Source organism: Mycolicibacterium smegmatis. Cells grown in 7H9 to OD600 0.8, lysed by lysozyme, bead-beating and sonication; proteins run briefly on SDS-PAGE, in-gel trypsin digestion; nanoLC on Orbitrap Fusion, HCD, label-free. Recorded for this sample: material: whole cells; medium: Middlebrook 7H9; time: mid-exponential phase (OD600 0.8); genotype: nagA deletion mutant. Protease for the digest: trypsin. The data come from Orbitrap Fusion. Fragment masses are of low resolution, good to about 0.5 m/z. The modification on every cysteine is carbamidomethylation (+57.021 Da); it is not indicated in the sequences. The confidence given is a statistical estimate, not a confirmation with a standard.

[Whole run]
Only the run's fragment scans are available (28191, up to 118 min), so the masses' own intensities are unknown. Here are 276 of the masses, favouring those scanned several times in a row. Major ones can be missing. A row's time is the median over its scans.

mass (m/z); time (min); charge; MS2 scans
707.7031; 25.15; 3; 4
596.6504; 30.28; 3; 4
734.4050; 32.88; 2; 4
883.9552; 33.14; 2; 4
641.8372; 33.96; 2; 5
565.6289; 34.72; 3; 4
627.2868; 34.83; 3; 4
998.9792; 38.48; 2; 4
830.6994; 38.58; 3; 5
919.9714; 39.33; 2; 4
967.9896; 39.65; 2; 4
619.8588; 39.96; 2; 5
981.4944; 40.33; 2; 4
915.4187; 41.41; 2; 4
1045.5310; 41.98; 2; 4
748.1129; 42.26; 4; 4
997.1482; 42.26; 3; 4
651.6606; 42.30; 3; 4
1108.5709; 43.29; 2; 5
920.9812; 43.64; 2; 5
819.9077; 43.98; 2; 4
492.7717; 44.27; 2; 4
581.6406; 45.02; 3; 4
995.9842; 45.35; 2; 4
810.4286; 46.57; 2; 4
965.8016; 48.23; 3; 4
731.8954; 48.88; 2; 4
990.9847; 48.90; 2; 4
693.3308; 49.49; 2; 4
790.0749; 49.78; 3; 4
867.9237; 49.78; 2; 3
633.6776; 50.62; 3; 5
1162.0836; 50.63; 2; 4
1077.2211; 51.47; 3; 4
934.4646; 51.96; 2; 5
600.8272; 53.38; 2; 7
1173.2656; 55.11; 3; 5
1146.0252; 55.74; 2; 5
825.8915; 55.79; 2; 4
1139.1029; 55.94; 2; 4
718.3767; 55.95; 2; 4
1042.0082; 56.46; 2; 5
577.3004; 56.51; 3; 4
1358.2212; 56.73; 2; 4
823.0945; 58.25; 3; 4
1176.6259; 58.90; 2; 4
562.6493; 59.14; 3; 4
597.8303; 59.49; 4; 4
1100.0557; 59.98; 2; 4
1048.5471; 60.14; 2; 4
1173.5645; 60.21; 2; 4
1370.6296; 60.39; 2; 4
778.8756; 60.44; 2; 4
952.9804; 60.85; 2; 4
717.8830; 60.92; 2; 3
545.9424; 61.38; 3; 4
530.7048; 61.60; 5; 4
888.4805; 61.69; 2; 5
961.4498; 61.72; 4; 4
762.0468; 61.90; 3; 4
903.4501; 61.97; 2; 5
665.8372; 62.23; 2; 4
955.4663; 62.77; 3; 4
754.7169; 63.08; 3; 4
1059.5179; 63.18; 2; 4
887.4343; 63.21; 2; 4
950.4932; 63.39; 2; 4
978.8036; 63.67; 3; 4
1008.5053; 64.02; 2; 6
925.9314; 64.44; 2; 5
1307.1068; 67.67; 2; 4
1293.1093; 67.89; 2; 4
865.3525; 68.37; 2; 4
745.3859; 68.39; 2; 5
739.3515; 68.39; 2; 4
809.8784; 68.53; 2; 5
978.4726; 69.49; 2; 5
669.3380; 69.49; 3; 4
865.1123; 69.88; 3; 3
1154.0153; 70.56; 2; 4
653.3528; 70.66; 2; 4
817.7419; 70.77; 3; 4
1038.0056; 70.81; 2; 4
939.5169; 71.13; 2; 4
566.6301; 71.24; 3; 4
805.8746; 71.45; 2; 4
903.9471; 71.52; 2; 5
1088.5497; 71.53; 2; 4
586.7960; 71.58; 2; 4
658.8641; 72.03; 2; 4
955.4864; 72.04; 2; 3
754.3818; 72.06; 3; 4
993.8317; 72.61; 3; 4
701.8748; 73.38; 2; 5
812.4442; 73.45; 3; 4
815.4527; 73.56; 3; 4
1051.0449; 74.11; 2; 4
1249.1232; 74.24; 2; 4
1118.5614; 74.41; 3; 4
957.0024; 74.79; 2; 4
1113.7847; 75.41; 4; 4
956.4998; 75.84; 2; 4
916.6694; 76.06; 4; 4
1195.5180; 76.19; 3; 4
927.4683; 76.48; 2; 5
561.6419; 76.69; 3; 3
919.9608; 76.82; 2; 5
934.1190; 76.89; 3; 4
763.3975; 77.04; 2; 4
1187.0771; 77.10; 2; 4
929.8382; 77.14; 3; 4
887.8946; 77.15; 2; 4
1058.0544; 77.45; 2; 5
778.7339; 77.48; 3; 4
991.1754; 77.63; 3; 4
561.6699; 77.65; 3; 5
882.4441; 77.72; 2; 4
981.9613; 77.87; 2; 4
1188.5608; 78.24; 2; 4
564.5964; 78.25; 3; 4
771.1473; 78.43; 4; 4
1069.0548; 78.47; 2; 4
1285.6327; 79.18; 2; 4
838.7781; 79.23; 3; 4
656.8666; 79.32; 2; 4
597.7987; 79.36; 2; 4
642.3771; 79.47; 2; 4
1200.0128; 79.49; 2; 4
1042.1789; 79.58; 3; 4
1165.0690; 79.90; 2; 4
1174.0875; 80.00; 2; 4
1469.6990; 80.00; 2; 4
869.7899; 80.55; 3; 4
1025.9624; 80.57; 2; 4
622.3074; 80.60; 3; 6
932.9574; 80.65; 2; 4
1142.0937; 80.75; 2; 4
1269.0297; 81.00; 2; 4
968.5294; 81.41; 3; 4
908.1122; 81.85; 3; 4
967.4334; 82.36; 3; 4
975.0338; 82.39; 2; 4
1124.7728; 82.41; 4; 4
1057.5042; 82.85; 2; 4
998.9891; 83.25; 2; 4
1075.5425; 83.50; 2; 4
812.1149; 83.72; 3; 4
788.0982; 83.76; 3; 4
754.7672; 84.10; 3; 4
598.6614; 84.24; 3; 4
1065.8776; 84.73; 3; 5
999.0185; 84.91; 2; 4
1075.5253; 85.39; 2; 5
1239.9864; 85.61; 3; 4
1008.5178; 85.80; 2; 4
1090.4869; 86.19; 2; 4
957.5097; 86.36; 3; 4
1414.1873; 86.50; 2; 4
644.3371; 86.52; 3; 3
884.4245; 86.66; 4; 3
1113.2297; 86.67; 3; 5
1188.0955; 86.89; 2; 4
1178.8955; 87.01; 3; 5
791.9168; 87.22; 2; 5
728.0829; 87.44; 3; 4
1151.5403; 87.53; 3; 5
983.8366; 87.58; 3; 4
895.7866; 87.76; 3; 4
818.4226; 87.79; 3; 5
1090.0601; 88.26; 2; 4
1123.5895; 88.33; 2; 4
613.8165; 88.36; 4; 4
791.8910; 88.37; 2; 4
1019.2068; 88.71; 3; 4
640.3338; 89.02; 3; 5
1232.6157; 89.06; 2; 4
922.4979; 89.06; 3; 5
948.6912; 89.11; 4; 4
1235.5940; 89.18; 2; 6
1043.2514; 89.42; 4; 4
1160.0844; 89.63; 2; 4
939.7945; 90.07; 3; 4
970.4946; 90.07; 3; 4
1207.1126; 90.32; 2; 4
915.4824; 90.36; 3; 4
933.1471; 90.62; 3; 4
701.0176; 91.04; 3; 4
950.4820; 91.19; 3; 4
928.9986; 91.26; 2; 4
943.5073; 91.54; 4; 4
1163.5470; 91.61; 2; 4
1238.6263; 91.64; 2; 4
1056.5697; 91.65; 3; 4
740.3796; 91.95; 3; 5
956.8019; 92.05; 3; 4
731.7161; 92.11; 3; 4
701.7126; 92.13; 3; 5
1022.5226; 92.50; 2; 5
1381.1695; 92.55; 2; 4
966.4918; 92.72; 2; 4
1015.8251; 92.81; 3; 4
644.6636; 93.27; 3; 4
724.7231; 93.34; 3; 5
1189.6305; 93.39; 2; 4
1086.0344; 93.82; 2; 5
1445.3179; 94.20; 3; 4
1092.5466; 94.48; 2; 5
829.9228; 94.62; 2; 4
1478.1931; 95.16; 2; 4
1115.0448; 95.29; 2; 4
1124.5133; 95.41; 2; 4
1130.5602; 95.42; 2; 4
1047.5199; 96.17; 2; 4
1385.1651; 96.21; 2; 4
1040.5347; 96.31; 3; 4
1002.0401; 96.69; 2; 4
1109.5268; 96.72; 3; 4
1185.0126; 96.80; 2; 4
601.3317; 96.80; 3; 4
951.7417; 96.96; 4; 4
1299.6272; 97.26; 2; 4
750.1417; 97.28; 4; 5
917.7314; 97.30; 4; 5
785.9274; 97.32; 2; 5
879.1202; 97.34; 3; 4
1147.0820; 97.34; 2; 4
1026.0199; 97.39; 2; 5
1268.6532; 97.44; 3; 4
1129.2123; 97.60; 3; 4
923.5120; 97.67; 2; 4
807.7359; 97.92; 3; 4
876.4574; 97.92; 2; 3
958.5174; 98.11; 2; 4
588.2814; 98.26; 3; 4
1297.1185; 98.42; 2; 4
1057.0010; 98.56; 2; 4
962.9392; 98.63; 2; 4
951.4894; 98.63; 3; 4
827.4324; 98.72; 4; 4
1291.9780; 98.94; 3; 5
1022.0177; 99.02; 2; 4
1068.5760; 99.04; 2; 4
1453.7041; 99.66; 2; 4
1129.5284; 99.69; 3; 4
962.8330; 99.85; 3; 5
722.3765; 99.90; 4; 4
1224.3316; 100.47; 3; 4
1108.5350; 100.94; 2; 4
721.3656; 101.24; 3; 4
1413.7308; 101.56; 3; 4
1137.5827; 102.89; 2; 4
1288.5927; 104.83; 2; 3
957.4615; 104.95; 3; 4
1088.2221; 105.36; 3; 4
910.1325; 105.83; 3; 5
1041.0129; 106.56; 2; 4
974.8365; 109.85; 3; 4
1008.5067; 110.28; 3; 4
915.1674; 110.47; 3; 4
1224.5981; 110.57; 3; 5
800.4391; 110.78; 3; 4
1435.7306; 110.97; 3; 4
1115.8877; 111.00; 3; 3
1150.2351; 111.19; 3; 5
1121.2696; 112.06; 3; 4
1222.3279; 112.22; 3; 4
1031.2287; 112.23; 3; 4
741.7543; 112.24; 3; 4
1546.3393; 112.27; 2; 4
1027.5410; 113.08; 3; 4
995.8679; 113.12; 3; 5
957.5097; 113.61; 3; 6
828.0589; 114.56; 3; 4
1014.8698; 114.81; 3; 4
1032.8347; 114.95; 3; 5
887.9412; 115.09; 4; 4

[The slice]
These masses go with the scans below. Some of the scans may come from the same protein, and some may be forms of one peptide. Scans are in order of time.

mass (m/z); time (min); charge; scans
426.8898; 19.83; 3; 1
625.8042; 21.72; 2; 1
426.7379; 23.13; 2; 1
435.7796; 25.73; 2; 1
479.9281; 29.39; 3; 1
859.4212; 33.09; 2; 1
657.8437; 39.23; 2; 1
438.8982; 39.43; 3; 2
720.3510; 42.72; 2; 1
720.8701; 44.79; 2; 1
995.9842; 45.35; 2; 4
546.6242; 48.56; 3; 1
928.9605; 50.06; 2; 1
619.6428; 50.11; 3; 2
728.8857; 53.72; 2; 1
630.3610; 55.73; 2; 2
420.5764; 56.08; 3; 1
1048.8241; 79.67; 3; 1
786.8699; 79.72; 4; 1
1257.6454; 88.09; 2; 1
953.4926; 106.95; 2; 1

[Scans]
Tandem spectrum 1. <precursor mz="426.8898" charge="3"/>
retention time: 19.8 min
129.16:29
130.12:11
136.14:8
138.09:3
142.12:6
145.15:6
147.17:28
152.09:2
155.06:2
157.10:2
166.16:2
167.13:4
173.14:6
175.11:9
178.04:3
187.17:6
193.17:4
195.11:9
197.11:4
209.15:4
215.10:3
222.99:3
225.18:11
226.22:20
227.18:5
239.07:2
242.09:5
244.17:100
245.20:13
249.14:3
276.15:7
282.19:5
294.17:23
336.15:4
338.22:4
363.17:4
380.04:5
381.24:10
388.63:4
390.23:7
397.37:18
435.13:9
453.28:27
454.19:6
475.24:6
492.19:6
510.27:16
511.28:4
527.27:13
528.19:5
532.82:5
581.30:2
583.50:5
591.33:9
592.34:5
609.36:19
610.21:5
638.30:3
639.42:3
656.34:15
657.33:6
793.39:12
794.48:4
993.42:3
Candidate: ITASLHEHSQR
Certainty: 0.99
Source protein: Aminoglycoside phosphotransferase (MSMEG_0270, A0QP47)
Peak annotations:
y2^2 152.09
y1-H2O 157.10
y1 175.11
b2-H2O 197.11
b2 215.10
y3 390.23
y6^2 397.37
y4-NH3 510.27
y4-NH3+i 511.28
y4 527.27
y4+i 528.19
y9^2 532.82
y10^2 583.50
y5-H2O 638.30
y5 656.34
y5+i 657.33
y6 793.39
y6+i 794.48
y8 993.42

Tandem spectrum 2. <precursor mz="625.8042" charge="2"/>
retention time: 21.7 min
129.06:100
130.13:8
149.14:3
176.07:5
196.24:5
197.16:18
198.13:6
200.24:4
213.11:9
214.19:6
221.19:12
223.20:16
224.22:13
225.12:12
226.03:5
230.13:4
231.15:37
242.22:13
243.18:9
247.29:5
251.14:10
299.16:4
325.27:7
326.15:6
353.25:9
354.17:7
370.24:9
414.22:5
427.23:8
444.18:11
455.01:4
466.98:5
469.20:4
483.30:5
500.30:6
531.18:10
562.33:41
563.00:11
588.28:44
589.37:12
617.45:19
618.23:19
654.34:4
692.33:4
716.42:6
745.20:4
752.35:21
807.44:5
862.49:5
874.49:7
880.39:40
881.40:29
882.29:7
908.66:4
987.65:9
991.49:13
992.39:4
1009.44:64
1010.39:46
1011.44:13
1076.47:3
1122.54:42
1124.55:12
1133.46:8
Candidate: KLEEYGSGPDR
Certainty: 0.99
Source protein: Aminoglycoside phosphotransferase (MSMEG_0270, A0QP47)
Peak annotations:
b2 242.22
b3-H2O 353.25
y3-NH3 370.24
y4-NH3 427.23
y4 444.18
b4-NH3 483.30
b4 500.30
y5 531.18
y6 588.28
y6+i 589.37
a6 692.33
b7 807.44
y8-H2O 862.49
y8 880.39
y8+i 881.40
y9-H2O 991.49
y9 1009.44
y9+i 1010.39
b10 1076.47
y10 1122.54

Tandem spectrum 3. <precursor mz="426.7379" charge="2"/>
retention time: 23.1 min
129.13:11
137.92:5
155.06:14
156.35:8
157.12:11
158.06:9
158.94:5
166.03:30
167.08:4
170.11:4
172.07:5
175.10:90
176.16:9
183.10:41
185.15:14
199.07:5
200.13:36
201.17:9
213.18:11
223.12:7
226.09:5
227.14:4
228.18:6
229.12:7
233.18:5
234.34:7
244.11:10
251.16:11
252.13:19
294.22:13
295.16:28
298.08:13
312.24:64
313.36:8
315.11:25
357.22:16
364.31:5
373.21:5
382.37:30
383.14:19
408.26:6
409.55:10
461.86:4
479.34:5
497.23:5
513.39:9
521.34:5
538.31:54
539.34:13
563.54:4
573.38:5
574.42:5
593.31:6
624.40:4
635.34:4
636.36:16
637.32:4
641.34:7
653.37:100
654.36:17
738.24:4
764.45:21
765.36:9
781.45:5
Candidate: AQDLLHR
Certainty: 0.99
Source protein: Aminoglycoside phosphotransferase (MSMEG_0270, A0QP47)
Peak annotations:
y1-H2O 157.12
a2 172.07
y1 175.10
b2-NH3 183.10
b2 200.13
y2-H2O 294.22
y2-NH3 295.16
b3-NH3 298.08
y2 312.24
b3 315.11
y6-H2O^2 382.37
y3-NH3 408.26
y4-NH3 521.34
y4 538.31
y4+i 539.34
y5-H2O 635.34
y5-NH3 636.36
y5-NH3+i 637.32
y5 653.37
y5+i 654.36
y6 781.45

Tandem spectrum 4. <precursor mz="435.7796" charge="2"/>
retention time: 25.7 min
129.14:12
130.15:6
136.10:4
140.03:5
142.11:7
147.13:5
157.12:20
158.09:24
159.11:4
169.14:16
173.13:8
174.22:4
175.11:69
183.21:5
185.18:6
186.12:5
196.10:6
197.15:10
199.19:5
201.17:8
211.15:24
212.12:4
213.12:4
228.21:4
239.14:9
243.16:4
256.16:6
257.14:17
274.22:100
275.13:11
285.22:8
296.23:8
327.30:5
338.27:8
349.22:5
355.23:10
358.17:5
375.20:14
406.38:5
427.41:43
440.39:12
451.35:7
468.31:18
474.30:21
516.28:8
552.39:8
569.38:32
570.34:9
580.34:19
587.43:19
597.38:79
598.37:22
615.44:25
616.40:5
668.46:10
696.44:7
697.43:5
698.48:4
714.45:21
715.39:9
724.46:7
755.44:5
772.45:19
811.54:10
Candidate: RVVIEVR
Certainty: 0.99
Source protein: F420H(2)-dependent biliverdin reductase (MSMEI_3790, I7FNG8)
Peak annotations:
a1 129.14
y1-H2O 157.12
y1-NH3 158.09
y1 175.11
a2 228.21
b2-NH3 239.14
y2-NH3 257.14
y2 274.22
a3 327.30
b3-NH3 338.27
b3 355.23
b4-NH3 451.35
b4 468.31
y4 516.28
a5 569.38
b5-NH3 580.34
b5 597.38
y5 615.44
y5+i 616.40
a6 668.46
y6 714.45
y6+i 715.39

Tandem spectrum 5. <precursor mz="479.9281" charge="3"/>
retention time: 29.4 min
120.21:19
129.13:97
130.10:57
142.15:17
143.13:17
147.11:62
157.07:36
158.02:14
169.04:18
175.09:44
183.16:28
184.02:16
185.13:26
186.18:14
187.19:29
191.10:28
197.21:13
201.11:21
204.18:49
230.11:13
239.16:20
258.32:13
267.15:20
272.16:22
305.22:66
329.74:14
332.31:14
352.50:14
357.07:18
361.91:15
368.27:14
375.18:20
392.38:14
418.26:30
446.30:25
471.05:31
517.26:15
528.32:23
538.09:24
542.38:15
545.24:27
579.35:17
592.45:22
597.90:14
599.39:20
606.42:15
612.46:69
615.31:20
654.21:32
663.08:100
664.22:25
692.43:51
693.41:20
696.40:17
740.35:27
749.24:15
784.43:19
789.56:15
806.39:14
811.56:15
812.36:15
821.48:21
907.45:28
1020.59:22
Candidate: ITNRYESGVLTGK
Certainty: 0.99
Source protein: Glutamate dehydrogenase (MSMEI_5292, I7GFB9)
Peak annotations:
y1-H2O 129.13
y1 147.11
a2 or y2-NH3 187.19
b2-H2O 197.21
y2 204.18
y3 305.22
y4 418.26
y5 517.26
y11^2 612.46
y12^2 663.08
b9 1020.59

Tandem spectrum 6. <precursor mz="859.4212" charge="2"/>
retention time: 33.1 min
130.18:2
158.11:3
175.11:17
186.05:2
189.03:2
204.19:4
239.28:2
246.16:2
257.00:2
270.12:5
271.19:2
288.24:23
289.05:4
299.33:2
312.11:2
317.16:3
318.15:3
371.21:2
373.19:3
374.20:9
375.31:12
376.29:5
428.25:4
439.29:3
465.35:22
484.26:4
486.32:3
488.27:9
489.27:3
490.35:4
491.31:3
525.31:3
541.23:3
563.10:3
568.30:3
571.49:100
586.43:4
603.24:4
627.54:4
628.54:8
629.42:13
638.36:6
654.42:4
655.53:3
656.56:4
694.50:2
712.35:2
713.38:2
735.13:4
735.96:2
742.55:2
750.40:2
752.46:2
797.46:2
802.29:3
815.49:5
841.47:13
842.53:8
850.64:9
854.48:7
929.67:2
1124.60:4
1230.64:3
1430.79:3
Candidate: STVSSDPDAVRDAELR
Certainty: 0.99
Source protein: F420H(2)-dependent biliverdin reductase (MSMEI_3790, I7FNG8)
Peak annotations:
y1-NH3 158.11
y1 175.11
b2 189.03
y2 or b3 288.24
b4 375.31
y8^2 465.35
y4 488.27
y4+i 489.27
y10^2 571.49
y5-NH3 586.43
y5 603.24
y7-NH3 841.47
y7-NH3+i 842.53
precursor-H2O^2 850.64
y8 929.67
y10-NH3 1124.60
b12 1230.64

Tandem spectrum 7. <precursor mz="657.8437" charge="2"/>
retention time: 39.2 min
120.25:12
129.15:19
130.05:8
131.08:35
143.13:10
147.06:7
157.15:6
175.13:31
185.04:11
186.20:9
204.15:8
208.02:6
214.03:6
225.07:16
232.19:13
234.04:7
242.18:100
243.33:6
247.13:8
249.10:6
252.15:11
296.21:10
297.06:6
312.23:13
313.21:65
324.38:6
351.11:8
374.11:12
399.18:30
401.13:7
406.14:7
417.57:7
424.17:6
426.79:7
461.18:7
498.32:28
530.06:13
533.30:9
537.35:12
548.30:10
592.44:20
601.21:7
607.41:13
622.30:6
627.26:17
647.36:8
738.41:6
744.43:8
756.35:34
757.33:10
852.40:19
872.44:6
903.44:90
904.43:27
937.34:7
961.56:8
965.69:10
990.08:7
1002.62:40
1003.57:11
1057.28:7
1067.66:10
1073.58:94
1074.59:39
Candidate: LQAVFEEVSHR
Certainty: 0.99
Source protein: Glutamate dehydrogenase (MSMEI_5292, I7GFB9)
Peak annotations:
immonium F 120.25
y1-H2O 157.15
y1 175.13
a2 214.03
b2-NH3 225.07
b2 242.18
b3-NH3 296.21
y2 312.23
b3 313.21
y3 399.18
y4 498.32
y9^2 537.35
y10-H2O^2 592.44
y5 627.26
y6-H2O 738.41
y6 756.35
y6+i 757.33
y7 903.44
y7+i 904.43
y8 1002.62
b9 1003.57
y9 1073.58
y9+i 1074.59

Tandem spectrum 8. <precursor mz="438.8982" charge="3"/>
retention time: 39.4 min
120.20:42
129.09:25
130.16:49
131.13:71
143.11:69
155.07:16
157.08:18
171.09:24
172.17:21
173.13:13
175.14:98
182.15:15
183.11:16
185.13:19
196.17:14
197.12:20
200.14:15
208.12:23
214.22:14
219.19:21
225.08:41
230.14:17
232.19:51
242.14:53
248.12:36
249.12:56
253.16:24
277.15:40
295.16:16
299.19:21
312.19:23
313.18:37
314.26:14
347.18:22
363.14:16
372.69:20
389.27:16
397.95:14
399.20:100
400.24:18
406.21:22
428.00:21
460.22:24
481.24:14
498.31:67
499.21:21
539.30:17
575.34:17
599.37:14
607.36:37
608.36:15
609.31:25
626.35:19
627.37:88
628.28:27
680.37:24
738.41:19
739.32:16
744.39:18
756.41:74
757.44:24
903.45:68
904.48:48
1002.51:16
Same neutral mass as scan 7, in a different charge state and at about the same time. The peaks in common include that scan's y1, y2, y3, y4, y5, y6, y7 and y8.
Candidate: LQAVFEEVSHR
Certainty: 0.99
Source protein: Glutamate dehydrogenase (MSMEI_5292, I7GFB9)
Peak annotations:
immonium F 120.20
y1 175.14
y3^2 200.14
a2 214.22
b2 242.14
y6^3 253.16
b3-H2O or y2-NH3 295.16
y2 312.19
b3 313.18
y3 399.20
y3+i 400.24
y4-NH3 481.24
y4 498.31
y4+i 499.21
y5-H2O 609.31
y5 627.37
y5+i 628.28
y6-H2O 738.41
y6 756.41
y6+i 757.44
y7 903.45
y7+i 904.48
y8 1002.51

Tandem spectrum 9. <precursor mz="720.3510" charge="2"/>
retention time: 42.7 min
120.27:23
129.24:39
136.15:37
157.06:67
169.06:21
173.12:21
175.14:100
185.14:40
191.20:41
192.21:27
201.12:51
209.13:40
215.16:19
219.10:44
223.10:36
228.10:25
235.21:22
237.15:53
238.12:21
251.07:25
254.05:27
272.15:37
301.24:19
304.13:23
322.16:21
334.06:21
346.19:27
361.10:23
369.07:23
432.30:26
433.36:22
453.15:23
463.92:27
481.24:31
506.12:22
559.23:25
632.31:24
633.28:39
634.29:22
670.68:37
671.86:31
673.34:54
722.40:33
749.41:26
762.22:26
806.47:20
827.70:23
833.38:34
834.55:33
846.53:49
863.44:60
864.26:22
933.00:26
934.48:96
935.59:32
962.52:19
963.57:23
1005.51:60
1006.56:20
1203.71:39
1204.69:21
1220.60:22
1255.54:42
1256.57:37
Candidate: AISYAAGSCALAER
Certainty: 0.99
Source protein: Aminoglycoside phosphotransferase (MSMEG_0270, A0QP47)
Peak annotations:
immonium Y 136.15
a2 or y1-H2O 157.06
y1 175.14
b2 185.14
b3 272.15
y2 304.13
y8^2 432.30
b6-H2O or y5 559.23
y7 806.47
y8 863.44
y8+i 864.26
y9 934.48
y9+i 935.59
y10 1005.51
y10+i 1006.56
y12 1255.54
y12+i 1256.57

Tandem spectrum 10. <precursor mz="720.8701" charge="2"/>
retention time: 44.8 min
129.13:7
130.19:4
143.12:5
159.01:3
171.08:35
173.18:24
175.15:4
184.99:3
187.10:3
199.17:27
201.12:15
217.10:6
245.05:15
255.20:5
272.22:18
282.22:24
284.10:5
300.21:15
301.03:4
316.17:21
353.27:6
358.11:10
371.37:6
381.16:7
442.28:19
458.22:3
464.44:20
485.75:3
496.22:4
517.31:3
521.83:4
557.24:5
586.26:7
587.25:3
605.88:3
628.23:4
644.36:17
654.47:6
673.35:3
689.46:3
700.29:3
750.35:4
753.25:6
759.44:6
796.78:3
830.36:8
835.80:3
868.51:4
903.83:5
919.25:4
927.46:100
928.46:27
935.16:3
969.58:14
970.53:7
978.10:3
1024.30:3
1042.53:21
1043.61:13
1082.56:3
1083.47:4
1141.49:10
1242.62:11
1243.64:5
Candidate: VVTVDPADSDAVPR
Certainty: 0.99
Source protein: Aminoglycoside phosphotransferase (MSMEG_0270, A0QP47)
Peak annotations:
a2 171.08
y1 175.15
b2 199.17
y2-NH3 255.20
y2 or a3 272.22
b3-H2O 282.22
b3 300.21
y3-H2O 353.27
y4 442.28
y9^2 464.44
b5-H2O 496.22
y10^2 521.83
y5 557.24
y6 644.36
a7 654.47
y7 759.44
y8 830.36
y9 927.46
y9+i 928.46
y10 1042.53
y10+i 1043.61
y11 1141.49
y12 1242.62
y12+i 1243.64

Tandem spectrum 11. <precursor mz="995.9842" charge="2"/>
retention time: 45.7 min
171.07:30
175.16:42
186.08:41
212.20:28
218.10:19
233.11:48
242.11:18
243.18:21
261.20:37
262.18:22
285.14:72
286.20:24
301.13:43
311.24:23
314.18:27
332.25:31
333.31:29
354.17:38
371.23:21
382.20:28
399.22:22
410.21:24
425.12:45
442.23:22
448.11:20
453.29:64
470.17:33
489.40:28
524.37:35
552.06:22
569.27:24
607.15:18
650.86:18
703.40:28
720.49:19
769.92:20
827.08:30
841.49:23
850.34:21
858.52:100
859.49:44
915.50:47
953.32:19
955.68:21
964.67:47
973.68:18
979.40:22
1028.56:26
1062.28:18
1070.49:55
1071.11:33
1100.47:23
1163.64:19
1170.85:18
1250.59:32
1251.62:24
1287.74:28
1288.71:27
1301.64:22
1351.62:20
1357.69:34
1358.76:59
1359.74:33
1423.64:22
Candidate: AVNAGGVATSALEM[Oxidation]QQNASR
Certainty: 0.99
Source protein: Glutamate dehydrogenase (MSMEI_5292, I7GFB9)
Peak annotations:
b2 171.07
y1 175.16
y2 262.18
b3 285.14
a6 442.23
b6-NH3 453.29
b6 470.17
b7 569.27
y6 703.40
y7 850.34
y8 979.40
y10 1163.64
y11 1250.59
y11+i 1251.62
y12 1351.62

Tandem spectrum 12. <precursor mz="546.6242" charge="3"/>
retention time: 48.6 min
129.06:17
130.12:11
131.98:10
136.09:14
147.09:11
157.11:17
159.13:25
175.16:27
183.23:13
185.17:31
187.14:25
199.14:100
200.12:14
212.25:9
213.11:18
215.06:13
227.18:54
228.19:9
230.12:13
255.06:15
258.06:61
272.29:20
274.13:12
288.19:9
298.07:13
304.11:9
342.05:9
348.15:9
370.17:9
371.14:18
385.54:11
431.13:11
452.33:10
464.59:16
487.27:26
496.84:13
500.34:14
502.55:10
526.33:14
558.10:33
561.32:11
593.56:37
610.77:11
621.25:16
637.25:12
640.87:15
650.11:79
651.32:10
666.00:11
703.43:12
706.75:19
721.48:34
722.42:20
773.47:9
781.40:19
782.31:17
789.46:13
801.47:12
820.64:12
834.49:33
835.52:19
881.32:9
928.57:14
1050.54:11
Candidate: LLLLAWM[Oxidation]GSHTHSR
Certainty: 0.99
Source protein: Aminoglycoside phosphotransferase (MSMEG_0270, A0QP47)
Peak annotations:
y1-H2O 157.11
immonium W 159.13
y1 175.16
a2 199.14
b2 227.18
y8^2 464.59
y4 500.34
y9^2 558.10
y10^2 593.56
y5 637.25
y11^2 650.11
y12^2 706.75
y7 781.40
y8 928.57

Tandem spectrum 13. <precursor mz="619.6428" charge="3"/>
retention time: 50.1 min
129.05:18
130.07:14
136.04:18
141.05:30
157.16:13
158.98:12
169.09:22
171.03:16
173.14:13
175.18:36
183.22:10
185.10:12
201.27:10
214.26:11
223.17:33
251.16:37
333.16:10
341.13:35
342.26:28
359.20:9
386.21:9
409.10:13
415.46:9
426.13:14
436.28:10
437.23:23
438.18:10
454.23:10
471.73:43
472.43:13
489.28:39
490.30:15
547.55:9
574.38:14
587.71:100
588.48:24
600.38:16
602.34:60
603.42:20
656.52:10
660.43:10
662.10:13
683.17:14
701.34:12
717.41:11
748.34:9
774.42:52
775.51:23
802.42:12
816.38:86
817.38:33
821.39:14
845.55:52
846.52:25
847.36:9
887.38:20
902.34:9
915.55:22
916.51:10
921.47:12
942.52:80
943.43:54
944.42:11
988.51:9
Candidate: HIGEYTDVPAGDIGVGTR
Certainty: 0.99
Source protein: Glutamate dehydrogenase (MSMEI_5292, I7GFB9)
Peak annotations:
immonium Y 136.04
y1-H2O 157.16
y1 175.18
a2 223.17
b2 251.16
y3 333.16
y7^2 359.20
b4 437.23
y10^2 471.73
y5 489.28
y5+i 490.30
b5 600.38
y6 602.34
y6+i 603.42
b6 701.34
y7 717.41
y8 774.42
b7 816.38
b7+i 817.38
y9 845.55
y9+i 846.52
b8 915.55
b8+i 916.51
y10 942.52
y10+i 943.43

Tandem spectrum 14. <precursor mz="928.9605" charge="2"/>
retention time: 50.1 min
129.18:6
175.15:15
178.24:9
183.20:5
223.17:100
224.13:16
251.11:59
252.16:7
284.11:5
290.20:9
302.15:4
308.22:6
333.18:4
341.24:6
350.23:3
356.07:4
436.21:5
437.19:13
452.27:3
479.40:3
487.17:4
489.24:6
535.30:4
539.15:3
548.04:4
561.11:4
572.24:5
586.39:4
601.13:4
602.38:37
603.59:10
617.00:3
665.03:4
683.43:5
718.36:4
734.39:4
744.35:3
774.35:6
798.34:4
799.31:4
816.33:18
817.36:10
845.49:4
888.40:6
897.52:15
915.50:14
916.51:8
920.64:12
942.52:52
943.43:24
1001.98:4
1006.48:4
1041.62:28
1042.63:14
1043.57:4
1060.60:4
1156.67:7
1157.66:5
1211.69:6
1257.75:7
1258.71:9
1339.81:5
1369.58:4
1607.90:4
The same neutral mass as scan 13, at another charge and at about the same time. Recurring here: that scan's b8, y1, y3, y5, y6, y8, y9 and y10.
Candidate: HIGEYTDVPAGDIGVGTR
Certainty: 0.99
Source protein: Glutamate dehydrogenase (MSMEI_5292, I7GFB9)
Peak annotations:
y1 175.15
a2 223.17
b2 251.11
b3-H2O 290.20
b3 308.22
y3 333.18
b4 437.19
y5 489.24
a5 572.24
y6 602.38
b6-H2O 683.43
y8 774.35
b7-H2O 798.34
b7-NH3 799.31
b7 816.33
b7+i 817.36
y9 845.49
b8-H2O 897.52
b8 915.50
b8+i 916.51
y10 942.52
y10+i 943.43
y11 1041.62
y11+i 1042.63
y12 1156.67
y12+i 1157.66
y13 1257.75

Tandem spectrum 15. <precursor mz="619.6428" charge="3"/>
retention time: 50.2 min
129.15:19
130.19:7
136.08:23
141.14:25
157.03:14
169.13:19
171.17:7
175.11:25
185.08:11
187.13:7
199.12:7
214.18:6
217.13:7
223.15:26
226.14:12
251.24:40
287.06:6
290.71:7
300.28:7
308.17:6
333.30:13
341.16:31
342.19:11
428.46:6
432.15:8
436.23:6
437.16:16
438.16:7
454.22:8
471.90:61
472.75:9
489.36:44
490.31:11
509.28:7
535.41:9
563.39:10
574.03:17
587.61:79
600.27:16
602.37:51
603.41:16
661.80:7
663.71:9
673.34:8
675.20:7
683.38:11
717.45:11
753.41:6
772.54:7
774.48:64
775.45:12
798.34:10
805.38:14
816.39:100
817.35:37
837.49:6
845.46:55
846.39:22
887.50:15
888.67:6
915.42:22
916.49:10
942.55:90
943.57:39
Same precursor as scan 13 and at about the same time. Recurring here: scan 13's y3, y5, y6, y7, y8, y9, y10 and y10^2.
Candidate: HIGEYTDVPAGDIGVGTR
Certainty: 0.99
Source protein: Glutamate dehydrogenase (MSMEI_5292, I7GFB9)
Peak annotations:
immonium Y 136.08
y1-H2O 157.03
y1 175.11
a2 223.15
b2 251.24
b3 308.17
y3 333.30
y4 432.15
b4 437.16
y10^2 471.90
y5 489.36
y5+i 490.31
b5 600.27
y6 602.37
y6+i 603.41
a6 673.34
b6-H2O 683.38
y7 717.45
y8 774.48
b7-H2O 798.34
b7 816.39
b7+i 817.35
y9 845.46
y9+i 846.39
b8 915.42
b8+i 916.49
y10 942.55
y10+i 943.57

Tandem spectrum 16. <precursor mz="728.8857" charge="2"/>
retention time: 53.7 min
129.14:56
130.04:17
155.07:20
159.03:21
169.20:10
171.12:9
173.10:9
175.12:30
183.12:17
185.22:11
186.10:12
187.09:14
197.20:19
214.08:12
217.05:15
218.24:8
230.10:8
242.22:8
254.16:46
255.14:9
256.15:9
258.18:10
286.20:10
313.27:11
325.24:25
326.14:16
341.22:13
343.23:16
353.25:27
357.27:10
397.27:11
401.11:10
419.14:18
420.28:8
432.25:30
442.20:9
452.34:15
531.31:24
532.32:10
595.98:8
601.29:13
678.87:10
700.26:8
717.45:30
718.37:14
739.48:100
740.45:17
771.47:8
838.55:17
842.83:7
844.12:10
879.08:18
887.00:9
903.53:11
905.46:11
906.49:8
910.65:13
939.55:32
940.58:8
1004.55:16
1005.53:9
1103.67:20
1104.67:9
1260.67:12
Candidate: TDSDVTVPTVVPAR
Certainty: 0.99
Source protein: Aminoglycoside phosphotransferase (MSMEG_0270, A0QP47)
Peak annotations:
y1 175.12
b2 217.05
b3-H2O 286.20
y3-H2O 325.24
y3 343.23
b4-H2O 401.11
b4 419.14
y4 442.20
b6-H2O 601.29
b7-H2O 700.26
y7 739.48
y7+i 740.45
y8 838.55
y9 939.55
y9+i 940.58

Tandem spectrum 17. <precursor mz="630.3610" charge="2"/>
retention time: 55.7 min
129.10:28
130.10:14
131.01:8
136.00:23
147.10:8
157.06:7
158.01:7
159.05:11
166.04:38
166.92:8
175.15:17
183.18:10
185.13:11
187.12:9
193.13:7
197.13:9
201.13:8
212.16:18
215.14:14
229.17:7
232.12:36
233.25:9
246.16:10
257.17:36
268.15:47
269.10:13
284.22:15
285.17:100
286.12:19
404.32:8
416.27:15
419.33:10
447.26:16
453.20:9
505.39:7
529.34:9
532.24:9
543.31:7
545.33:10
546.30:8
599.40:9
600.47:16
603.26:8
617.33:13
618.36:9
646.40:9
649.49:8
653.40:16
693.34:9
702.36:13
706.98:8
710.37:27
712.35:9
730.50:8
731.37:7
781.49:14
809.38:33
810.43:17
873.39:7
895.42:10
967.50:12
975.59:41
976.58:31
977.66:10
Candidate: FHPSVYLGIVK
Certainty: 0.99
Source protein: Glutamate dehydrogenase (MSMEI_5292, I7GFB9)
Peak annotations:
y1-H2O 129.10
immonium Y 136.00
y1 147.10
y2-NH3 229.17
y2 246.16
a2 257.17
b2 285.17
y4 416.27
y5 529.34
a8 873.39
y9 975.59
y9+i 976.58

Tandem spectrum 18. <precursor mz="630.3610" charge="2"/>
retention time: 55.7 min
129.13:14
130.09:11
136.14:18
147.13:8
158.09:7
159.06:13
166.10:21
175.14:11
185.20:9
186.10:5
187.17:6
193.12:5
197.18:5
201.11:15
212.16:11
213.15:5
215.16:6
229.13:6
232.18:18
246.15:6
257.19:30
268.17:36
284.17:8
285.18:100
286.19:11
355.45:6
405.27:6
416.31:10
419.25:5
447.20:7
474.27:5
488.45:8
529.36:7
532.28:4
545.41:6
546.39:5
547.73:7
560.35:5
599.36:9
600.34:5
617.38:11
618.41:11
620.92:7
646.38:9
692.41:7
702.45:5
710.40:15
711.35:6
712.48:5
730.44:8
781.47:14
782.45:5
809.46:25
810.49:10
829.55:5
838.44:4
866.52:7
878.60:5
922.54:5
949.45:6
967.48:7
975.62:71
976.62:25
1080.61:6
Same precursor as scan 17 and at about the same time. Shared peaks include that scan's b2, y1, y2, y4, y5 and y9.
Candidate: FHPSVYLGIVK
Certainty: 0.99
Source protein: Glutamate dehydrogenase (MSMEI_5292, I7GFB9)
Peak annotations:
y1-H2O 129.13
immonium Y 136.14
y1 147.13
y2-NH3 229.13
y2 246.15
a2 257.19
b2 285.18
y4 416.31
y9^2 488.45
y5 529.36
y6 692.41
y8 878.60
y9 975.62
y9+i 976.62

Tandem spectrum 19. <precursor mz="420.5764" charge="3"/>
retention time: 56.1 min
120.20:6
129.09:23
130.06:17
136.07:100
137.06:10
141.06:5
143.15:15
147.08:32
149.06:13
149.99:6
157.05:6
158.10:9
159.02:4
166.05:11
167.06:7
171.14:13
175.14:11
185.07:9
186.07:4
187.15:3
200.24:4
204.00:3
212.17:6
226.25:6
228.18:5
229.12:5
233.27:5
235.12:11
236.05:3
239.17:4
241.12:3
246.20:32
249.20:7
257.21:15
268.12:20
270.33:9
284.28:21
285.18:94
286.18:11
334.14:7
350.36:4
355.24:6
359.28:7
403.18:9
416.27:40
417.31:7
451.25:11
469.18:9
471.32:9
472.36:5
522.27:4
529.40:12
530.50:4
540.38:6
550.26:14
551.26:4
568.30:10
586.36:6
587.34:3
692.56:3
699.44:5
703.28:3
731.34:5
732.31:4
Same neutral mass as scan 17, in a different charge state and at about the same time. Recurring here: that scan's b2, y1, y2, y4 and y5.
Candidate: FHPSVYLGIVK
Certainty: 0.99
Source protein: Glutamate dehydrogenase (MSMEI_5292, I7GFB9)
Peak annotations:
y1-H2O 129.09
immonium Y 136.07
b2^2 143.15
y1 147.08
y2-H2O 228.18
b4^2 235.12
y2 246.20
b2 285.18
y3 359.28
y4 416.27
y4+i 417.31
b8^2 or b4-H2O 451.25
b4 469.18
y5 529.40
y5+i 530.50
b5-H2O 550.26
b5-H2O+i 551.26
b5 568.30
y6 692.56
b6 731.34

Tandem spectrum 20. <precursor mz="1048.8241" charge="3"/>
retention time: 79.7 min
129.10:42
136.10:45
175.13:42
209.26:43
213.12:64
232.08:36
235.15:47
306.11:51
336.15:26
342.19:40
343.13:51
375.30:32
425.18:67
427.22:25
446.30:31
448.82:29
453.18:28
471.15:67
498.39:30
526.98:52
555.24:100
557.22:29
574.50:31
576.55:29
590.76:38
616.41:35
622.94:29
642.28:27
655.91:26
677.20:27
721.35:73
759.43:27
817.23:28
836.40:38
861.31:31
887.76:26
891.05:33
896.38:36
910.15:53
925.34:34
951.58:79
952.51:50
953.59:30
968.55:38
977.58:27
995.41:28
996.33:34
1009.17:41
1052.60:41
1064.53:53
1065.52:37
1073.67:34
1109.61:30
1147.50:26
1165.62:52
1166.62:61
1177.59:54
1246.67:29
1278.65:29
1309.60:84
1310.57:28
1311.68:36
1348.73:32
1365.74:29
Candidate: HVVHFEM[Oxidation]VGGAEPDEESLTLDDFQTLGR
Certainty: 0.99
Source protein: Aminoglycoside phosphotransferase (MSMEG_0270, A0QP47)
Peak annotations:
y1 175.13
y2 232.08
b3 336.15
b6^2 375.30
y4 446.30
b7^2 448.82
b8^2 498.39
b9^2 526.98
b10^2 555.24
y5-NH3 557.22
y5 574.50
b11^2 590.76
b17^3 622.94
y6 721.35
y7 836.40
b7 896.38
y8 951.58
y8+i 952.51
b8 995.41
b9 1052.60
y9 1064.53
y9+i 1065.52
b10 1109.61
y10-H2O 1147.50
y10 1165.62
y11 1278.65
b12 1309.60
b12+i 1310.57
y12 1365.74

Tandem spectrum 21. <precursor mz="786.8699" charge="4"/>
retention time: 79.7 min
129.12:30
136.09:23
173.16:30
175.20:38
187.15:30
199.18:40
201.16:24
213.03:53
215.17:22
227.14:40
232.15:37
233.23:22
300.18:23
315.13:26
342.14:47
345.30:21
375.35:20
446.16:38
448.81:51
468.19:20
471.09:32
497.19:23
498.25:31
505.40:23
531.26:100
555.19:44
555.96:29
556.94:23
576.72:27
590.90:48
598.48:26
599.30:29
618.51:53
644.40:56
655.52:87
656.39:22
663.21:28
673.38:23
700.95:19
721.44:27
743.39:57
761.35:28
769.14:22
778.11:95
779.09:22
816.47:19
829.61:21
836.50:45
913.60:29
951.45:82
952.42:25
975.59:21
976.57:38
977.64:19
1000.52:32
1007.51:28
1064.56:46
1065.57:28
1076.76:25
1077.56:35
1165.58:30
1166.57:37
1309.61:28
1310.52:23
The same neutral mass as scan 20, in a different charge state and at about the same time. Shared peaks include that scan's y1, y2, y4, y6, y7, y8, y9 and y10.
Candidate: HVVHFEM[Oxidation]VGGAEPDEESLTLDDFQTLGR
Certainty: 0.99
Source protein: Aminoglycoside phosphotransferase (MSMEG_0270, A0QP47)
Peak annotations:
y3^2 173.16
y1 175.20
y2-NH3 215.17
y2 232.15
y3 345.30
b6^2 375.35
y4 446.16
b7^2 448.81
b8^2 498.25
b10^2 555.19
b11^2 590.90
b12^2 655.52
y6 721.44
b14^2 761.35
y7 836.50
y8 951.45
y8+i 952.42
y9 1064.56
y9+i 1065.57
y10 1165.58
b12 1309.61
b12+i 1310.52

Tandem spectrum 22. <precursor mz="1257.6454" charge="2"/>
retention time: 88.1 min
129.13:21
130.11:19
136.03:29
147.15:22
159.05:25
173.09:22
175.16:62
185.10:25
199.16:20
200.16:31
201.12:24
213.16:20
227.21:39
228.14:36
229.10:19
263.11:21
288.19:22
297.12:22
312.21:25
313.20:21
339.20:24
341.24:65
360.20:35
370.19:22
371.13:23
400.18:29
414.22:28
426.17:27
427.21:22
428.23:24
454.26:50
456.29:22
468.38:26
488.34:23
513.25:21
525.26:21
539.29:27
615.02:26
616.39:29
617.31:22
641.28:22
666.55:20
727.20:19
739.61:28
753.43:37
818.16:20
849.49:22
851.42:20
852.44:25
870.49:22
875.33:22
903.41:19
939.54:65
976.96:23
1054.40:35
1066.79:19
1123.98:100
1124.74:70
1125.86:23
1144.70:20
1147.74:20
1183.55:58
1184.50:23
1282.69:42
Candidate: LLNLSENATYLVEDGEHQSILR
Certainty: 0.99
Source protein: Aminoglycoside phosphotransferase (MSMEG_0270, A0QP47)
Peak annotations:
immonium Y 136.03
y1 175.16
a2 199.16
b2 227.21
y2 288.19
b3 341.24
b4 454.26
y4 488.34
y5 616.39
y6 753.43
y8 939.54
y9 1054.40
y20^2 1144.70
y10 1183.55
y10+i 1184.50
y11 1282.69

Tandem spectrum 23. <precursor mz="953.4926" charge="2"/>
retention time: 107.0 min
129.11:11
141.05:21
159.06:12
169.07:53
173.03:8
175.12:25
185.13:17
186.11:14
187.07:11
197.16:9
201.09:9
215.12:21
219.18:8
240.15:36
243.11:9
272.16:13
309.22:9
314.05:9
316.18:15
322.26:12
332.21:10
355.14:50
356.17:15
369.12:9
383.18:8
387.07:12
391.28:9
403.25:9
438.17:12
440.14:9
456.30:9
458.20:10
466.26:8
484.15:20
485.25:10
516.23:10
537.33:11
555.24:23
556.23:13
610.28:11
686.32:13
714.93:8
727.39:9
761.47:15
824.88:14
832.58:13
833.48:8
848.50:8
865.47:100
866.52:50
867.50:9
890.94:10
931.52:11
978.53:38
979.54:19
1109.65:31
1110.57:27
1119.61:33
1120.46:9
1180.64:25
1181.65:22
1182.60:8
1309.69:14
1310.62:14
Candidate: ELPAADEAMLPSFVFLR
Certainty: 0.90
Source protein: Aminoglycoside phosphotransferase (MSMEG_0270, A0QP47)
Peak annotations:
y1 175.12
a2 215.12
b2 243.11
b3-H2O 322.26
a4 383.18
y4-H2O 516.23
y15^2 832.58
y7-NH3 848.50
y7 865.47
y7+i 866.52
y8 978.53
y8+i 979.54
y9 1109.65
y10 1180.64
y10+i 1181.65
y11 1309.69
y11+i 1310.62

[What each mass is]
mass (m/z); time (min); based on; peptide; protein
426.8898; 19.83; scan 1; ITASLHEHSQR; Aminoglycoside phosphotransferase (A0QP47)
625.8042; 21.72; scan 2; KLEEYGSGPDR; Aminoglycoside phosphotransferase (A0QP47)
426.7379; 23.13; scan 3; AQDLLHR; Aminoglycoside phosphotransferase (A0QP47)
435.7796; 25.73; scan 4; RVVIEVR; F420H(2)-dependent biliverdin reductase (I7FNG8)
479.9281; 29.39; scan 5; ITNRYESGVLTGK; Glutamate dehydrogenase (I7GFB9)
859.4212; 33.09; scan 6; STVSSDPDAVRDAELR; F420H(2)-dependent biliverdin reductase (I7FNG8)
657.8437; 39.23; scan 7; LQAVFEEVSHR; Glutamate dehydrogenase (I7GFB9)
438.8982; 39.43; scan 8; LQAVFEEVSHR; Glutamate dehydrogenase (I7GFB9)
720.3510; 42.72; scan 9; AISYAAGSCALAER; Aminoglycoside phosphotransferase (A0QP47)
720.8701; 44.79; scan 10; VVTVDPADSDAVPR; Aminoglycoside phosphotransferase (A0QP47)
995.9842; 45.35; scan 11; AVNAGGVATSALEM[Oxidation]QQNASR; Glutamate dehydrogenase (I7GFB9)
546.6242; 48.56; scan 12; LLLLAWM[Oxidation]GSHTHSR; Aminoglycoside phosphotransferase (A0QP47)
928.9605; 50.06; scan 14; HIGEYTDVPAGDIGVGTR; Glutamate dehydrogenase (I7GFB9)
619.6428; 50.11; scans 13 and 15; HIGEYTDVPAGDIGVGTR; Glutamate dehydrogenase (I7GFB9)
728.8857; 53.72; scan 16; TDSDVTVPTVVPAR; Aminoglycoside phosphotransferase (A0QP47)
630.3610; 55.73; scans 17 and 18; FHPSVYLGIVK; Glutamate dehydrogenase (I7GFB9)
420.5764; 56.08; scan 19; FHPSVYLGIVK; Glutamate dehydrogenase (I7GFB9)
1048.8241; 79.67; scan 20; HVVHFEM[Oxidation]VGGAEPDEESLTLDDFQTLGR; Aminoglycoside phosphotransferase (A0QP47)
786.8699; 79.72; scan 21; HVVHFEM[Oxidation]VGGAEPDEESLTLDDFQTLGR; Aminoglycoside phosphotransferase (A0QP47)
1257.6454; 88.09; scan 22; LLNLSENATYLVEDGEHQSILR; Aminoglycoside phosphotransferase (A0QP47)
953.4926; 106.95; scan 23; ELPAADEAMLPSFVFLR; Aminoglycoside phosphotransferase (A0QP47)

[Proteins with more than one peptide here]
- Scans 1, 2, 3, 9, 10, 12, 16, 20, 21, 22 and 23: 10 peptides of Aminoglycoside phosphotransferase (MSMEG_0270, A0QP47). These scans cover residues 28-49, 73-86, 91-143, 187-204, 274-290, 292-305 and 311-324 of its 334 residues.
- Scans 4 and 6: 2 peptides of F420H(2)-dependent biliverdin reductase (MSMEI_3790, I7FNG8). These scans cover residues 90-105 and 119-125 of its 139 residues.
- Scans 5, 7, 8, 11, 13, 14, 15, 17, 18 and 19: 5 peptides of Glutamate dehydrogenase (MSMEI_5292, I7GFB9). These scans cover residues 8-18, 98-108, 158-175, 187-199 and 372-391 of its 449 residues.